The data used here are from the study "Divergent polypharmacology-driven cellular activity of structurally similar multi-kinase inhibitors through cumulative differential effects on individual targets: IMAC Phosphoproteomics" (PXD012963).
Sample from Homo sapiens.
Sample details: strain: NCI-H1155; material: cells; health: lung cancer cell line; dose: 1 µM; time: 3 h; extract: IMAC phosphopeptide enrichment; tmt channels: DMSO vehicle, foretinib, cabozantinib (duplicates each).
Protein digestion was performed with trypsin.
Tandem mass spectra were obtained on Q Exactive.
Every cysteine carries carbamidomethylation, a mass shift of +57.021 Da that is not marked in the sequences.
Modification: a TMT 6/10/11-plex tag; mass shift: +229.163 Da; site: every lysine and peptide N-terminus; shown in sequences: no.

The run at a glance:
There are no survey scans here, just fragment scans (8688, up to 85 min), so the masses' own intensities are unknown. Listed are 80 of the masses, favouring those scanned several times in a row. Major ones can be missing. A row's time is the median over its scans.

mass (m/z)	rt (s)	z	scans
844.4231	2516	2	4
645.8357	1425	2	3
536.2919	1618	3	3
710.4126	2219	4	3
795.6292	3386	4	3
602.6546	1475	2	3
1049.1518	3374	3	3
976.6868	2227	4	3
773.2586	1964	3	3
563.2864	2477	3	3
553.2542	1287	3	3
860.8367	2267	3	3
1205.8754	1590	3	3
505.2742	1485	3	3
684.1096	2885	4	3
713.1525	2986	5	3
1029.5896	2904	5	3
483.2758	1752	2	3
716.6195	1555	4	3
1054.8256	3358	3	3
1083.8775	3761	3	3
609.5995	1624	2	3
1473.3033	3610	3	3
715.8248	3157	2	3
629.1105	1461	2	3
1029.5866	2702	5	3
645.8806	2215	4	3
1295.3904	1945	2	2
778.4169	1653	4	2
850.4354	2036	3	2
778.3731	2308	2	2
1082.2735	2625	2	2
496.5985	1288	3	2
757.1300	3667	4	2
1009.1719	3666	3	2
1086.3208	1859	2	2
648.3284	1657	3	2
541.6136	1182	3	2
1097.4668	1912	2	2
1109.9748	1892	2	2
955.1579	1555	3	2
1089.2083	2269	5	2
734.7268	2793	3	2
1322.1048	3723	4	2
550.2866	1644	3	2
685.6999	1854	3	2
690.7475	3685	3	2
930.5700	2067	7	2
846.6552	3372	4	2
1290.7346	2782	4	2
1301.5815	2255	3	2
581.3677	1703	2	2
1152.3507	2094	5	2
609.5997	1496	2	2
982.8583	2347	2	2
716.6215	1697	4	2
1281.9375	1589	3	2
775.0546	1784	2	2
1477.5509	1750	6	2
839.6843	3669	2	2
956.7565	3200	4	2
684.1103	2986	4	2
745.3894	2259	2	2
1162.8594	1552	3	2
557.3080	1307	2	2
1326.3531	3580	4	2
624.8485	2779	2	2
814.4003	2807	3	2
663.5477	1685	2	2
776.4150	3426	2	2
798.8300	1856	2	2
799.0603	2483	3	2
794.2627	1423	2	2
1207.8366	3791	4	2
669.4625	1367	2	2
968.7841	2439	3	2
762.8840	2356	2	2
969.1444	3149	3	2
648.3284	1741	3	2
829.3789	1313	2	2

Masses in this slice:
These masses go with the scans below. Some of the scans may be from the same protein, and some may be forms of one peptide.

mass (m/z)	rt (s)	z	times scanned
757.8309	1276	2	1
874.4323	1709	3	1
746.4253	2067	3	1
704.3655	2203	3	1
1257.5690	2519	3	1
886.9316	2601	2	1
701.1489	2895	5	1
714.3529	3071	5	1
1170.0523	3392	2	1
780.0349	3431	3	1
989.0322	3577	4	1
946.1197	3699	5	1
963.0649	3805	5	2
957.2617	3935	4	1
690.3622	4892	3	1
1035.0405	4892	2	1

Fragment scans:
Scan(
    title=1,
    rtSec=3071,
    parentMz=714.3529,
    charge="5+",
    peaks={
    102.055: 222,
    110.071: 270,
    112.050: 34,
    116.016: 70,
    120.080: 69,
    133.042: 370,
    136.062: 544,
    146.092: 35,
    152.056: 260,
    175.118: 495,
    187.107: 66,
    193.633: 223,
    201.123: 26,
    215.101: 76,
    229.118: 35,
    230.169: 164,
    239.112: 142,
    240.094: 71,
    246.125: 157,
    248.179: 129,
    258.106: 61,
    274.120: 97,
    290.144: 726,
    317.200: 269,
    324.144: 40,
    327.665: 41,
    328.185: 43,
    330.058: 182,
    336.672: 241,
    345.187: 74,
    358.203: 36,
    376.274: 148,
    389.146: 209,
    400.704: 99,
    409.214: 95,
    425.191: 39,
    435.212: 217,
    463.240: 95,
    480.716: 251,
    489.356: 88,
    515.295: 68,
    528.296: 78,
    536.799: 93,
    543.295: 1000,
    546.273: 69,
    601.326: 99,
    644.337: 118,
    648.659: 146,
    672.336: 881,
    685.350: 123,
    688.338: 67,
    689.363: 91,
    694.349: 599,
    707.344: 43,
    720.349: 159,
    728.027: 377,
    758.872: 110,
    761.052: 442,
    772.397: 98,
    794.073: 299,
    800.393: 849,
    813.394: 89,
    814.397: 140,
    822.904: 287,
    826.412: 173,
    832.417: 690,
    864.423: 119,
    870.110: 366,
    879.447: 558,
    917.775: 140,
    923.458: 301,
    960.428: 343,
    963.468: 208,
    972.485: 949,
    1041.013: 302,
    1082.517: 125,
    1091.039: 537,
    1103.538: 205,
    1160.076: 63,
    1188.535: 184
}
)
Peptide: SPEEQCLDVVTHWIQEGEEGRPKDDR
Match probability: 0.99
Source protein: Urokinase plasminogen activator surface receptor (PLAUR, Q03405)
Assigned peaks:
m/z 175.118: y1
m/z 290.144: y2
m/z 536.799: y7^2
m/z 358.203: y7^3
m/z 601.326: y8^2
m/z 694.349: y10^2
m/z 463.240: y10^3
m/z 758.872: y11^2
m/z 822.904: y12^2
m/z 879.447: y13^2
m/z 972.485: y14^2
m/z 648.659: y14^3
m/z 1041.013: y15^2
m/z 728.027: y16^3
m/z 761.052: y17^3
m/z 794.073: y18^3
m/z 832.417: y19^3
m/z 870.110: y20^3
m/z 923.458: y21^3
m/z 317.200: b1
m/z 543.295: b3
m/z 672.336: b4
m/z 800.393: b5
m/z 960.428: b6
m/z 1188.535: b8
m/z 528.296: y7-NH3^2
m/z 685.350: y10-H2O^2
m/z 814.397: y12-NH3^2
m/z 1082.517: b16-NH3^2
m/z 515.295: a3
m/z 644.337: a4
m/z 772.397: a5
m/z 187.107: internal DV-CO
m/z 201.123: internal VT
m/z 215.101: internal DV
m/z 229.118: internal LD
m/z 239.112: internal TH
m/z 246.125: internal CL-CO
m/z 258.106: internal EQ
m/z 274.120: internal CL
m/z 324.144: internal HW
m/z 328.185: internal LDV
m/z 389.146: internal CLD
m/z 425.191: internal THW
m/z 102.055: immonium E
m/z 110.071: immonium H
m/z 133.042: immonium C(cam)
m/z 230.169: whole tag

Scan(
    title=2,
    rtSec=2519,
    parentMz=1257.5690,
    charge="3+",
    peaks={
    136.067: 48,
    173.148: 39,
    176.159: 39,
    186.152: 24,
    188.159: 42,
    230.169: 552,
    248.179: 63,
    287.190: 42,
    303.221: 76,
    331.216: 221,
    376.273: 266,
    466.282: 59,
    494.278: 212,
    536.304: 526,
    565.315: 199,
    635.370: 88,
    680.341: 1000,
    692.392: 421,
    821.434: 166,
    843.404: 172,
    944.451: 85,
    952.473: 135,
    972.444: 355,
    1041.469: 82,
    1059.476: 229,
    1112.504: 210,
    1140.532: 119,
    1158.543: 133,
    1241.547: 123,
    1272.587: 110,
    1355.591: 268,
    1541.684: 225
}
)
Peptide: TYADYESVNECMEGVCKM(ox)Y(ph)EEHLK via the M+2 peak
Match probability: 0.45
Could also be: TYADYESVNECM(ox)EGVCKMY(ph)EEHLK via the M+2 peak 0.45
Source protein: Enhancer of rudimentary homolog (ERH, P84090)
Assigned peaks, assuming the first:
m/z 376.273: y1
m/z 1355.591: y17^2
m/z 331.216: b1
m/z 494.278: b2
m/z 565.315: b3
m/z 680.341: b4
m/z 843.404: b5
m/z 972.444: b6
m/z 1059.476: b7
m/z 1158.543: b8
m/z 1272.587: b9
m/z 1041.469: b7-H2O
m/z 1140.532: b8-H2O
m/z 303.221: a1
m/z 466.282: a2
m/z 944.451: a6
m/z 230.169: whole tag

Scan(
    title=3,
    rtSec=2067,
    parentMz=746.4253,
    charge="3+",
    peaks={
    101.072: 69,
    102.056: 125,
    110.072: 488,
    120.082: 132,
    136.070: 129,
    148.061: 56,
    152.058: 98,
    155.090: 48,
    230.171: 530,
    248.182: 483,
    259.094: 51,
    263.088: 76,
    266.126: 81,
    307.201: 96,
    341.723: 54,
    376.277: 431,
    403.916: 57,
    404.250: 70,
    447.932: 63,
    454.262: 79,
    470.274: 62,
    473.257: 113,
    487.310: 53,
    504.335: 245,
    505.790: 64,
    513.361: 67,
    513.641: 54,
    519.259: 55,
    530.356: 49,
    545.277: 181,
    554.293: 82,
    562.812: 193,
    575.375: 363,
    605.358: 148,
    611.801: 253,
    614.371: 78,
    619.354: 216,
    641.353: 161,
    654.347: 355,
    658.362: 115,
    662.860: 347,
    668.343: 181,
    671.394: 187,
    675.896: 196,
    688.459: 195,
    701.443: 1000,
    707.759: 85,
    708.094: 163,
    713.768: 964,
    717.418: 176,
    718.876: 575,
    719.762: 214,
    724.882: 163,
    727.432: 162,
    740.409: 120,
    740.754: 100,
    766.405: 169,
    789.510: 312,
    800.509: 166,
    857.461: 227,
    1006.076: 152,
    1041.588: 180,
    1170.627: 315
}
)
Peptide: RRAS(ph)QEANLLTLAQK
Match probability: 0.99
Source protein: Mitotic deacetylase-associated SANT domain protein (MIDEAS, Q6PJG2)
Assigned peaks:
m/z 376.277: y1
m/z 504.335: y2
m/z 575.375: y3
m/z 688.459: y4
m/z 789.510: y5
m/z 519.259: b6^2
m/z 611.801: b8^2
m/z 668.343: b9^2
m/z 724.882: b10^2
m/z 487.310: y2-NH3
m/z 341.723: b4-H3PO4^2
m/z 470.274: b6-H3PO4^2
m/z 505.790: b7-H3PO4^2
m/z 562.812: b8-H3PO4^2
m/z 619.354: b9-H3PO4^2
m/z 675.896: b10-H3PO4^2
m/z 766.405: b11-H2O^2
m/z 713.768: prec-H3PO4^3
m/z 740.754: prec-NH3^3
m/z 101.072: immonium Q
m/z 102.056: immonium E
m/z 230.171: whole tag

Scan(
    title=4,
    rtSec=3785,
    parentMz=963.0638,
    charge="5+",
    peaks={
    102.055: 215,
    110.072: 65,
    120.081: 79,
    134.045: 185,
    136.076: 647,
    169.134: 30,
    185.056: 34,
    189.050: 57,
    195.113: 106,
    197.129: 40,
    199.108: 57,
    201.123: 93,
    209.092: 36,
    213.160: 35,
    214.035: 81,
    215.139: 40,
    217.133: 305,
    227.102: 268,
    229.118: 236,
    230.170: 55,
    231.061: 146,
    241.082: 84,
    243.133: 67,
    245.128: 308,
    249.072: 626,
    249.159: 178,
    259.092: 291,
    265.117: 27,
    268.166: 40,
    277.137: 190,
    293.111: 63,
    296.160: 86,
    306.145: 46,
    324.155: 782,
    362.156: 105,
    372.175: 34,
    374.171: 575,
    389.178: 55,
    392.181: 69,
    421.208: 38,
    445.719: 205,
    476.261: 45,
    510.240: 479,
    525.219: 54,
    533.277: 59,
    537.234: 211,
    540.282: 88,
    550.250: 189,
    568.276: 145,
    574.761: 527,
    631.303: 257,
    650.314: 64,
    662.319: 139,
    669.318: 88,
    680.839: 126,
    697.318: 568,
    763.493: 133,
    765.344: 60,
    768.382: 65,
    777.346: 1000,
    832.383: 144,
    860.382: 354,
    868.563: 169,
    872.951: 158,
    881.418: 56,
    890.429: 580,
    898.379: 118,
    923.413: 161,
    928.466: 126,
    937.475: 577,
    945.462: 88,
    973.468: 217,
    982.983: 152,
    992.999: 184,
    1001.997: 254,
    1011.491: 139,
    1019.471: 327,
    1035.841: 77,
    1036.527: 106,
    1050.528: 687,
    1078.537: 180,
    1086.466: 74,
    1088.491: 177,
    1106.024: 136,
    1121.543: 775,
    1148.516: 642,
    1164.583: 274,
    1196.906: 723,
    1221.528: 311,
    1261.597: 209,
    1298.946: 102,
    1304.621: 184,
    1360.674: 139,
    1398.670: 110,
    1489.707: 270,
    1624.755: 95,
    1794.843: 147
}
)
Peptide: DTSEDIEELVEPVAAHGPKIEEEEQEPEPPEPFEYIDD via the M+2 peak
Match probability: 0.95
Source protein: 26S proteasome non-ATPase regulatory subunit 1 (PSMD1, Q99460)
Assigned peaks:
m/z 134.045: y1
m/z 249.072: y2
m/z 362.156: y3
m/z 525.219: y4
m/z 898.379: y7
m/z 1221.528: y10
m/z 533.277: b3
m/z 662.319: b4
m/z 777.346: b5
m/z 890.429: b6
m/z 1019.471: b7
m/z 1148.516: b8
m/z 1261.597: b9
m/z 1360.674: b10
m/z 1489.707: b11
m/z 982.983: b16^2
m/z 1011.491: b17^2
m/z 1035.841: b24^3
m/z 1078.537: b25^3
m/z 1121.543: b26^3
m/z 1196.906: b28^3
m/z 1304.621: b31^3
m/z 231.061: y2-H2O
m/z 268.166: internal PVA
m/z 306.145: internal PEP-H2O
m/z 324.155: internal PEP
m/z 372.175: internal IEE
m/z 374.171: internal EPF
m/z 392.181: internal YID
m/z 421.208: internal PEPP
m/z 476.261: internal PVAAH
m/z 537.234: internal PFEY
m/z 550.250: internal PEPPE
m/z 568.276: internal PPEPF
m/z 650.314: internal PFEYI
m/z 697.318: internal PPEPFE
m/z 765.344: internal PFEYID
m/z 102.055: immonium E
m/z 110.072: immonium H
m/z 120.081: immonium F
m/z 136.076: immonium Y
m/z 230.170: whole tag

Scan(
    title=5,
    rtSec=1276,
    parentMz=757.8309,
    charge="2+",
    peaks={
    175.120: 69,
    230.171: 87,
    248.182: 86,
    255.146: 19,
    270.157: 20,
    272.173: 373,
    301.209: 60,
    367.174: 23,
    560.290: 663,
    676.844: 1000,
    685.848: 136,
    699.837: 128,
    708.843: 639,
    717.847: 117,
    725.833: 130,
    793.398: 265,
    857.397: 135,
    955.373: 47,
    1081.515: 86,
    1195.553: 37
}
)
Peptide: ASGDPGASGM(ox)S(ph)PR
Match probability: 0.85
Could also be: ASGDPGAS(ph)GM(ox)SPR 0.05
Source protein: Putative RNA-binding protein 15B (RBM15B, Q8NDT2)
Assigned peaks, assuming the first:
m/z 175.120: y1
m/z 272.173: y2
m/z 955.373: y9
m/z 301.209: b1
m/z 560.290: b4
m/z 255.146: y2-NH3
m/z 857.397: y9-H3PO4
m/z 708.843: prec-H3PO4^2
m/z 725.833: prec-CH4SO^2
m/z 230.171: whole tag

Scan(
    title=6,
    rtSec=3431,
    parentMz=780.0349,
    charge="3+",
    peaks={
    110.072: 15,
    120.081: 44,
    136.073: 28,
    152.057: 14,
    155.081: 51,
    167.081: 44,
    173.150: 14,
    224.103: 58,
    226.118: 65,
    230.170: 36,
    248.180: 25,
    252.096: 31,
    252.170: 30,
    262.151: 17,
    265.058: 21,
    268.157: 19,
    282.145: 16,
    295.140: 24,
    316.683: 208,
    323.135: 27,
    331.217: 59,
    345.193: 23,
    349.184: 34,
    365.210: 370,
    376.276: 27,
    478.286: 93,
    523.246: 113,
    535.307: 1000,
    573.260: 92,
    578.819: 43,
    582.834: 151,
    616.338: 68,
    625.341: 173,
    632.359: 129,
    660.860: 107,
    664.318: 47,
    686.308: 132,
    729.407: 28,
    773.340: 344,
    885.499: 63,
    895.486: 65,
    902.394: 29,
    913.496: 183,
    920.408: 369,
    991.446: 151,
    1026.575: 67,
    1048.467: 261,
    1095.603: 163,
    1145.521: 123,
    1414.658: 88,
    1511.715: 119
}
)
Peptide: TFGPPPSLS(ph)PGAFSYSSSSR
Match probability: 0.99
Source protein: Peripherin (PRPH, P41219)
Assigned peaks:
m/z 262.151: y2
m/z 349.184: y3
m/z 523.246: y5
m/z 686.308: y6
m/z 773.340: y7
m/z 920.408: y8
m/z 991.446: y9
m/z 1048.467: y10
m/z 1145.521: y11
m/z 573.260: y11^2
m/z 902.394: y17^2
m/z 331.217: b1
m/z 478.286: b2
m/z 535.307: b3
m/z 632.359: b4
m/z 729.407: b5
m/z 913.496: b7
m/z 1026.575: b8
m/z 664.318: y13-H3PO4^2
m/z 1414.658: y14-H3PO4
m/z 1511.715: y15-H3PO4
m/z 895.486: b7-H2O
m/z 1095.603: b9-H3PO4
m/z 885.499: a7
m/z 155.081: internal GP
m/z 226.118: internal PGA
m/z 265.058: internal S(ph)P
m/z 282.145: internal PPS
m/z 120.081: immonium F
m/z 136.073: immonium Y
m/z 230.170: whole tag

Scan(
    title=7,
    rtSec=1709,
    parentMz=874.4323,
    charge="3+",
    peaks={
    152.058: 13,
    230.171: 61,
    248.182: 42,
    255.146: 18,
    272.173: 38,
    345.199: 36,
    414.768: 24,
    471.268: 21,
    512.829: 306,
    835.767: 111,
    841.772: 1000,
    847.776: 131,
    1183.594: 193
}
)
Peptide: DYTGCSTSESLS(ph)PVKQAPR
Match probability: 0.45
Could also be: DYTGCS(ph)TSESLSPVKQAPR 0.10; DYTGCSTSES(ph)LSPVKQAPR 0.10; DYTGCSTS(ph)ESLSPVKQAPR 0.10
Source protein: Myelin protein zero-like protein 1 (MPZL1, O95297), if the peptide is right
Assigned peaks, assuming the first:
m/z 272.173: y2
m/z 471.268: y4
m/z 414.768: y5^2
m/z 512.829: y7^2
m/z 345.199: b1
m/z 255.146: y2-NH3
m/z 841.772: prec-H3PO4^3
m/z 230.171: whole tag

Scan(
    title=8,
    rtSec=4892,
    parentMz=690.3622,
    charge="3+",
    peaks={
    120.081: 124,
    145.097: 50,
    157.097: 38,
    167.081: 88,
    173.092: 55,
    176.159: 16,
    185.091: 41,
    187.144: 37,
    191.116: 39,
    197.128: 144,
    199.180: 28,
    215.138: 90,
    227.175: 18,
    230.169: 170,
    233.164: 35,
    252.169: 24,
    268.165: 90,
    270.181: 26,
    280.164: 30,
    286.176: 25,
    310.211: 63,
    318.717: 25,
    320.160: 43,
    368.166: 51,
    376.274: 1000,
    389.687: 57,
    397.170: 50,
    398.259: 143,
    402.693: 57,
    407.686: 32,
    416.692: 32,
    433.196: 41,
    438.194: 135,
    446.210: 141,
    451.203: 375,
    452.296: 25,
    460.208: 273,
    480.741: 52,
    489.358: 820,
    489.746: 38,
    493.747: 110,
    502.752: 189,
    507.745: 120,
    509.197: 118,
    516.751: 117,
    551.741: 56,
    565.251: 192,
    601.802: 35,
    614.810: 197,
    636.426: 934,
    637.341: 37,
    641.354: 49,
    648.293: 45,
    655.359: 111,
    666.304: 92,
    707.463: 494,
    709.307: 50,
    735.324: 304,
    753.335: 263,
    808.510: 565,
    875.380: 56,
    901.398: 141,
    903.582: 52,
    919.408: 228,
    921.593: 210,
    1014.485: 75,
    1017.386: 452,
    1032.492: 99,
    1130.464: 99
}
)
Peptide: S(ph)VS(ph)TSPSILTAFLK
Match probability: 0.70
Could also be: S(ph)VSTS(ph)PSILTAFLK 0.20; S(ph)VST(ph)SPSILTAFLK 0.05
Source protein: G protein-regulated inducer of neurite outgrowth 3 (GPRIN3, Q6ZVF9)
Assigned peaks, assuming the first:
m/z 376.274: y1
m/z 489.358: y2
m/z 636.426: y3
m/z 318.717: y3^2
m/z 707.463: y4
m/z 808.510: y5
m/z 921.593: y6
m/z 397.170: b1
m/z 903.582: y6-H2O
m/z 452.296: y6-H2O^2
m/z 398.259: b2-H3PO4
m/z 565.251: b3-H3PO4
m/z 666.304: b4-H3PO4
m/z 753.335: b5-H3PO4
m/z 1017.386: b7-H2O
m/z 1130.464: b8-H2O
m/z 145.097: internal TA-CO
m/z 157.097: internal SP-CO
m/z 167.081: internal SP-H2O
m/z 173.092: internal TA
m/z 185.091: internal SP
m/z 187.144: internal LT-CO
m/z 197.128: internal LT-H2O
m/z 199.180: internal IL-CO
m/z 215.138: internal LT
m/z 227.175: internal IL
m/z 268.165: internal LTA-H2O
m/z 286.176: internal LTA
m/z 320.160: internal TAF
m/z 120.081: immonium F
m/z 230.169: whole tag

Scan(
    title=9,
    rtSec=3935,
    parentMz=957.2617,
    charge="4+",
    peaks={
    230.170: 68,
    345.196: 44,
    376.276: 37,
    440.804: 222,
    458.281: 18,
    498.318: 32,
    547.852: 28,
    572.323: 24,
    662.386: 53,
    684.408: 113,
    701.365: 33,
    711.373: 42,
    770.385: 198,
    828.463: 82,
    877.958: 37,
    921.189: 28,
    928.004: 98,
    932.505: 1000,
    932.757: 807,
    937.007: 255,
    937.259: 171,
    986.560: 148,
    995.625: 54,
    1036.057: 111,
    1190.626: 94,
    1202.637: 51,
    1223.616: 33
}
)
Peptide: DLNES(ph)PVKSFVSISEATDCLVDFKK via the M+1 peak
Match probability: 0.99
Source protein: BRCA1-A complex subunit RAP80 (UIMC1, Q96RL1)
Assigned peaks:
m/z 376.276: y1
m/z 440.804: y3^2
m/z 995.625: y4
m/z 498.318: y4^2
m/z 547.852: y5^2
m/z 684.408: y7^2
m/z 1036.057: y14^2
m/z 1202.637: y17^2
m/z 921.189: y18^3
m/z 986.560: y20^3
m/z 345.196: b1
m/z 458.281: b2
m/z 572.323: b3
m/z 701.365: b4
m/z 711.373: b8^2
m/z 877.958: b11^2
m/z 770.385: b5-H3PO4
m/z 662.386: b8-H3PO4^2
m/z 230.170: whole tag

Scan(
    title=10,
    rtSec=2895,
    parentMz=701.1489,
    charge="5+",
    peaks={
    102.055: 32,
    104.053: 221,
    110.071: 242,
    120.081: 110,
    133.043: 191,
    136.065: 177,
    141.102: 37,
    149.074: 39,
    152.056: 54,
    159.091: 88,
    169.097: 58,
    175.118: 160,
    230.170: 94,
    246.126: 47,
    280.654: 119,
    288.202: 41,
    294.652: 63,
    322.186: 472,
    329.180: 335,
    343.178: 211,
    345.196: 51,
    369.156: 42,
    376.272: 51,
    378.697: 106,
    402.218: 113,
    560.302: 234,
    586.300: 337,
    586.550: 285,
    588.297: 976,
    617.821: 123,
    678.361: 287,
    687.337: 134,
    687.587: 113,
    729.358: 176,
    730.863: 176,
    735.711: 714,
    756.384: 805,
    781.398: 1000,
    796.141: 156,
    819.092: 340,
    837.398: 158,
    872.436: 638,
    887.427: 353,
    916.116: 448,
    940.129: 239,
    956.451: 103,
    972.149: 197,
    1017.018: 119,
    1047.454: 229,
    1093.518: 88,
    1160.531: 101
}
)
Peptide: DGWPAMCIHGDKSQPERDWVLNEFR
Match probability: 0.99
Source protein: Probable ATP-dependent RNA helicase DDX17 (DDX17, Q92841)
Assigned peaks:
m/z 175.118: y1
m/z 322.186: y2
m/z 678.361: y5
m/z 617.821: y9^2
m/z 730.863: y11^2
m/z 735.711: y16^3
m/z 781.398: y17^3
m/z 819.092: y18^3
m/z 872.436: y19^3
m/z 916.116: y20^3
m/z 972.149: y22^3
m/z 345.196: b1
m/z 402.218: b2
m/z 588.297: b3
m/z 756.384: b5
m/z 887.427: b6
m/z 1047.454: b7
m/z 1160.531: b8
m/z 560.302: a3
m/z 141.102: internal PA-CO
m/z 169.097: internal PA
m/z 102.055: immonium E
m/z 104.053: immonium M
m/z 110.071: immonium H
m/z 120.081: immonium F
m/z 133.043: immonium C(cam)
m/z 159.091: immonium W
m/z 230.170: whole tag

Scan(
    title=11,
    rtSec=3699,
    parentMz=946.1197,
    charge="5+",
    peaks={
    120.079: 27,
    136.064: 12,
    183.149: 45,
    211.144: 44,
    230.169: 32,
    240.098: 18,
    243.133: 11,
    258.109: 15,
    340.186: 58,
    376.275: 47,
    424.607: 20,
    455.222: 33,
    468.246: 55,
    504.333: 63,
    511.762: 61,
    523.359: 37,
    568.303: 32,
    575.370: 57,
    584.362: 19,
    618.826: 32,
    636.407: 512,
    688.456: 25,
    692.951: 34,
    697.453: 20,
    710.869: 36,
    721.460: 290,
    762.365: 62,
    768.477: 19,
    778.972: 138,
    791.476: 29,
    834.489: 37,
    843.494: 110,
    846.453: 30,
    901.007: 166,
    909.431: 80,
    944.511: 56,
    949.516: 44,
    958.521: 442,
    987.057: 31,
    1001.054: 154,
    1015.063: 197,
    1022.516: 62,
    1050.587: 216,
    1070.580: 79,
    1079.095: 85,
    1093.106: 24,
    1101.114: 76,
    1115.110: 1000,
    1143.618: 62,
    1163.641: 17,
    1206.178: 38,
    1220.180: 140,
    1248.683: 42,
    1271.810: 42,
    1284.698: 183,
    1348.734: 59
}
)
Peptide: CSEGVFLLTTTPRPVIVEPLEQLDDEDGLPEKLAQK via the M+2 peak
Match probability: 0.99
Source protein: Splicing factor, proline- and glutamine-rich (SFPQ, P23246)
Assigned peaks:
m/z 376.275: y1
m/z 504.333: y2
m/z 575.370: y3
m/z 688.456: y4
m/z 523.359: y5^2
m/z 1271.810: y7
m/z 636.407: y7^2
m/z 424.607: y7^3
m/z 692.951: y8^2
m/z 721.460: y9^2
m/z 778.972: y10^2
m/z 843.494: y11^2
m/z 901.007: y12^2
m/z 958.521: y13^2
m/z 1015.063: y14^2
m/z 1079.095: y15^2
m/z 1143.618: y16^2
m/z 1248.683: y18^2
m/z 762.365: b5
m/z 909.431: b6
m/z 1022.516: b7
m/z 846.453: b13^2
m/z 944.511: b15^2
m/z 1001.054: b16^2
m/z 1050.587: b17^2
m/z 1115.110: b18^2
m/z 1163.641: b19^2
m/z 1220.180: b20^2
m/z 1284.698: b21^2
m/z 1348.734: b22^2
m/z 834.489: y11-H2O^2
m/z 949.516: y13-H2O^2
m/z 1070.580: y15-NH3^2
m/z 183.149: internal PL-CO
m/z 211.144: internal PL
m/z 240.098: internal EQ-H2O
m/z 243.133: internal LE
m/z 258.109: internal EQ
m/z 340.186: internal EPL
m/z 468.246: internal PLEQ
m/z 584.362: internal PEK
m/z 768.477: internal PEKLA
m/z 120.079: immonium F
m/z 230.169: whole tag

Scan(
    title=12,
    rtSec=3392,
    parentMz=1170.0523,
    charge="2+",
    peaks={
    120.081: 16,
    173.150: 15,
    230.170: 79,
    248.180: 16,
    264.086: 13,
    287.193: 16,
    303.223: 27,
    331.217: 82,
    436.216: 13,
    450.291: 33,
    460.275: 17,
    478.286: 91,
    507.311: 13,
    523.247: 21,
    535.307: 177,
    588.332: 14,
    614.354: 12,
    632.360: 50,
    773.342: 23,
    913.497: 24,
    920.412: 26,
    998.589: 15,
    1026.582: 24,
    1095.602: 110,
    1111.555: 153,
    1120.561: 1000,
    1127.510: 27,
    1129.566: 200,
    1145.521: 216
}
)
Peptide: TFGPPPSLS(ph)PGAFSYSSSSR via the M+1 peak
Match probability: 0.99
Source protein: Peripherin (PRPH, P41219)
Assigned peaks:
m/z 436.216: y4
m/z 523.247: y5
m/z 773.342: y7
m/z 920.412: y8
m/z 1145.521: y11
m/z 331.217: b1
m/z 478.286: b2
m/z 535.307: b3
m/z 632.360: b4
m/z 913.497: b7
m/z 1026.582: b8
m/z 1127.510: y11-H2O
m/z 460.275: b2-H2O
m/z 614.354: b4-H2O
m/z 1095.602: b9-H3PO4
m/z 303.223: a1
m/z 450.291: a2
m/z 507.311: a3
m/z 998.589: a8
m/z 1120.561: prec-H3PO4^2
m/z 120.081: immonium F
m/z 230.170: whole tag

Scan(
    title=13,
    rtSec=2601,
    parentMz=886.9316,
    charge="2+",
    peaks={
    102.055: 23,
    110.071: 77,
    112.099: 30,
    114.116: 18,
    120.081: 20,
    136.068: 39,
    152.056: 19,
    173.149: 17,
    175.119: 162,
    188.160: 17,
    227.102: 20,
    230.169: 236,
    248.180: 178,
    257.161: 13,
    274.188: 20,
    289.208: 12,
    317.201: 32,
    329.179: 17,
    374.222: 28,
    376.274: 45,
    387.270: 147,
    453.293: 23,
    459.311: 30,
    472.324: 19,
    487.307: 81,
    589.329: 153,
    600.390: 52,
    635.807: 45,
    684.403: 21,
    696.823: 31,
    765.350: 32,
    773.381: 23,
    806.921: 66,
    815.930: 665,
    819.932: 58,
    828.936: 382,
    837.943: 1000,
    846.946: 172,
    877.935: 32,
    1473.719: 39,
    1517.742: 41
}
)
Peptide: SGLLNSTS(ph)DSDLVR
Match probability: 0.50
Could also be: SGLLNS(ph)TSDSDLVR 0.40; SGLLNST(ph)SDSDLVR 0.10
Source protein: Voltage-gated inwardly rectifying potassium channel KCNH2 (KCNH2, Q12809)
Assigned peaks, assuming the first:
m/z 175.119: y1
m/z 274.188: y2
m/z 387.270: y3
m/z 589.329: y5
m/z 317.201: b1
m/z 374.222: b2
m/z 487.307: b3
m/z 600.390: b4
m/z 257.161: y2-NH3
m/z 773.381: y7-H3PO4
m/z 289.208: a1
m/z 459.311: a3
m/z 837.943: prec-H3PO4^2
m/z 877.935: prec-H2O^2
m/z 230.169: whole tag

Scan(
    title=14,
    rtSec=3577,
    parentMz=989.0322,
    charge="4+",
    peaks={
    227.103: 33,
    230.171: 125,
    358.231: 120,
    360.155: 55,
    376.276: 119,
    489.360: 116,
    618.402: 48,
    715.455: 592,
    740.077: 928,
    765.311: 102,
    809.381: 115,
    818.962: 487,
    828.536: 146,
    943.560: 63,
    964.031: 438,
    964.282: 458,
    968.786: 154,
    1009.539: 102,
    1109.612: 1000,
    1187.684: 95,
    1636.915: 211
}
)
Peptide: EMCDVEQVLSKKT(ph)PPAPSPFDLPELK via the M+1 peak
Match probability: 0.65
Could also be: EMCDVEQVLS(ph)KKTPPAPSPFDLPELK via the M+1 peak 0.25
Source protein: Chromosome-associated kinesin KIF4A (KIF4A, O95239)
Assigned peaks, assuming the first:
m/z 376.276: y1
m/z 489.360: y2
m/z 618.402: y3
m/z 715.455: y4
m/z 358.231: y4^2
m/z 828.536: y5
m/z 943.560: y6
m/z 1187.684: y8
m/z 1636.915: y13
m/z 818.962: y13^2
m/z 765.311: b4
m/z 1109.612: b13-H3PO4^2
m/z 964.282: prec-H3PO4^4
m/z 227.103: internal PE
m/z 360.155: internal PFD
m/z 230.171: whole tag

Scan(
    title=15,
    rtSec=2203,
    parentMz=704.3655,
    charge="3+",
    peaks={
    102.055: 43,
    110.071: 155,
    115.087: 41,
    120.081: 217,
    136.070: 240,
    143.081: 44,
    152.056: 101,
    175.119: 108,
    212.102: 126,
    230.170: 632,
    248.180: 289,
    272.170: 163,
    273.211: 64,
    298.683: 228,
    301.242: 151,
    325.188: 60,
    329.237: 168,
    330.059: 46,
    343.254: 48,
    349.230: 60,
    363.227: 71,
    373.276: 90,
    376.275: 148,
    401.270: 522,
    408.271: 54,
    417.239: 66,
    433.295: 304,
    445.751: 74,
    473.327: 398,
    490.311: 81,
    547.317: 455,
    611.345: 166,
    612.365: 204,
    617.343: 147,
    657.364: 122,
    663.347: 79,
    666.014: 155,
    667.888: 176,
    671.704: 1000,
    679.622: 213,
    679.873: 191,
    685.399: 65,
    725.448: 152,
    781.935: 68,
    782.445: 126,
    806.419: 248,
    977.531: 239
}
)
Peptide: no reliable match

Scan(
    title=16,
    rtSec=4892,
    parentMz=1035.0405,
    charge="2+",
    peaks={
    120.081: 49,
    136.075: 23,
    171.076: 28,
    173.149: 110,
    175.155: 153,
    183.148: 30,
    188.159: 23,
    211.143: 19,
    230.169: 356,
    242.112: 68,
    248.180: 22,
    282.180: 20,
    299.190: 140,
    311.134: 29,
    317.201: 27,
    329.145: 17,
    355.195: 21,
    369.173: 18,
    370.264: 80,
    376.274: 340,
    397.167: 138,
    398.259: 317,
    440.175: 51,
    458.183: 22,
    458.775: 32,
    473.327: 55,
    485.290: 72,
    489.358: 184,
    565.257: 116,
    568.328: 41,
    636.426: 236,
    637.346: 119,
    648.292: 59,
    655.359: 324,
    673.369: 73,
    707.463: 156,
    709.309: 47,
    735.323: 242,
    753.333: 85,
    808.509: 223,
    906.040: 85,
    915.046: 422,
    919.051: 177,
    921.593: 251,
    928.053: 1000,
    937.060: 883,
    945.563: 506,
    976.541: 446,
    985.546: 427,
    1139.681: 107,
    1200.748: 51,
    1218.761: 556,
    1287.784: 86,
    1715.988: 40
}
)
Peptide: S(ph)VSTS(ph)PSILTAFLK
Match probability: 0.90
Source protein: G protein-regulated inducer of neurite outgrowth 3 (GPRIN3, Q6ZVF9)
Assigned peaks:
m/z 376.274: y1
m/z 489.358: y2
m/z 636.426: y3
m/z 707.463: y4
m/z 808.509: y5
m/z 921.593: y6
m/z 1218.761: y9
m/z 397.167: b1
m/z 1200.748: y9-H2O
m/z 1287.784: y10-H3PO4
m/z 398.259: b2-H3PO4
m/z 485.290: b3-H3PO4
m/z 565.257: b3-H2O
m/z 753.333: b5-H3PO4
m/z 369.173: a1
m/z 120.081: immonium F
m/z 230.169: whole tag

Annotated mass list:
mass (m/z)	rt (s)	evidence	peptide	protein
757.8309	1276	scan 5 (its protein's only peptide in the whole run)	ASGDPGASGM(ox)S(ph)PR (site uncertain)	RBM15B (rests on one peptide)
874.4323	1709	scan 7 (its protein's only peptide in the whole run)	DYTGCSTSESLS(ph)PVKQAPR (only a guess)	MPZL1, if the peptide is right (rests on one peptide)
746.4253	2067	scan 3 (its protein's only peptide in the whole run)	RRAS(ph)QEANLLTLAQK	MIDEAS (rests on one peptide)
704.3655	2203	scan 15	unknown	-
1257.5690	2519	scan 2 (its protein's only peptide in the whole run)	TYADYESVNECMEGVCKM(ox)Y(ph)EEHLK via the M+2 peak (site uncertain)	ERH (rests on one peptide)
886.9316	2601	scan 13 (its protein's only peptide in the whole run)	SGLLNSTS(ph)DSDLVR (site uncertain)	KCNH2 (rests on one peptide)
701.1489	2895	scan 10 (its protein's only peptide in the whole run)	DGWPAMCIHGDKSQPERDWVLNEFR	DDX17 (rests on one peptide)
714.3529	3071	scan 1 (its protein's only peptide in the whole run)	SPEEQCLDVVTHWIQEGEEGRPKDDR	PLAUR (rests on one peptide)
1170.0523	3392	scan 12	TFGPPPSLS(ph)PGAFSYSSSSR via the M+1 peak	PRPH
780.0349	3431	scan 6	TFGPPPSLS(ph)PGAFSYSSSSR	PRPH
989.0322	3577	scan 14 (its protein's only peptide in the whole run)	EMCDVEQVLSKKT(ph)PPAPSPFDLPELK via the M+1 peak (site uncertain)	KIF4A (rests on one peptide)
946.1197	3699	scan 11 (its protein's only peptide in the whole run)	CSEGVFLLTTTPRPVIVEPLEQLDDEDGLPEKLAQK via the M+2 peak	SFPQ (rests on one peptide)
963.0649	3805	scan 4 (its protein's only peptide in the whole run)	DTSEDIEELVEPVAAHGPKIEEEEQEPEPPEPFEYIDD via the M+2 peak	PSMD1 (rests on one peptide)
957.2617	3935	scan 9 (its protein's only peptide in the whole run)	DLNES(ph)PVKSFVSISEATDCLVDFKK via the M+1 peak	UIMC1 (rests on one peptide)
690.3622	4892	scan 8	S(ph)VS(ph)TSPSILTAFLK (site uncertain)	GPRIN3
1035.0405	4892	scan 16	S(ph)VSTS(ph)PSILTAFLK	GPRIN3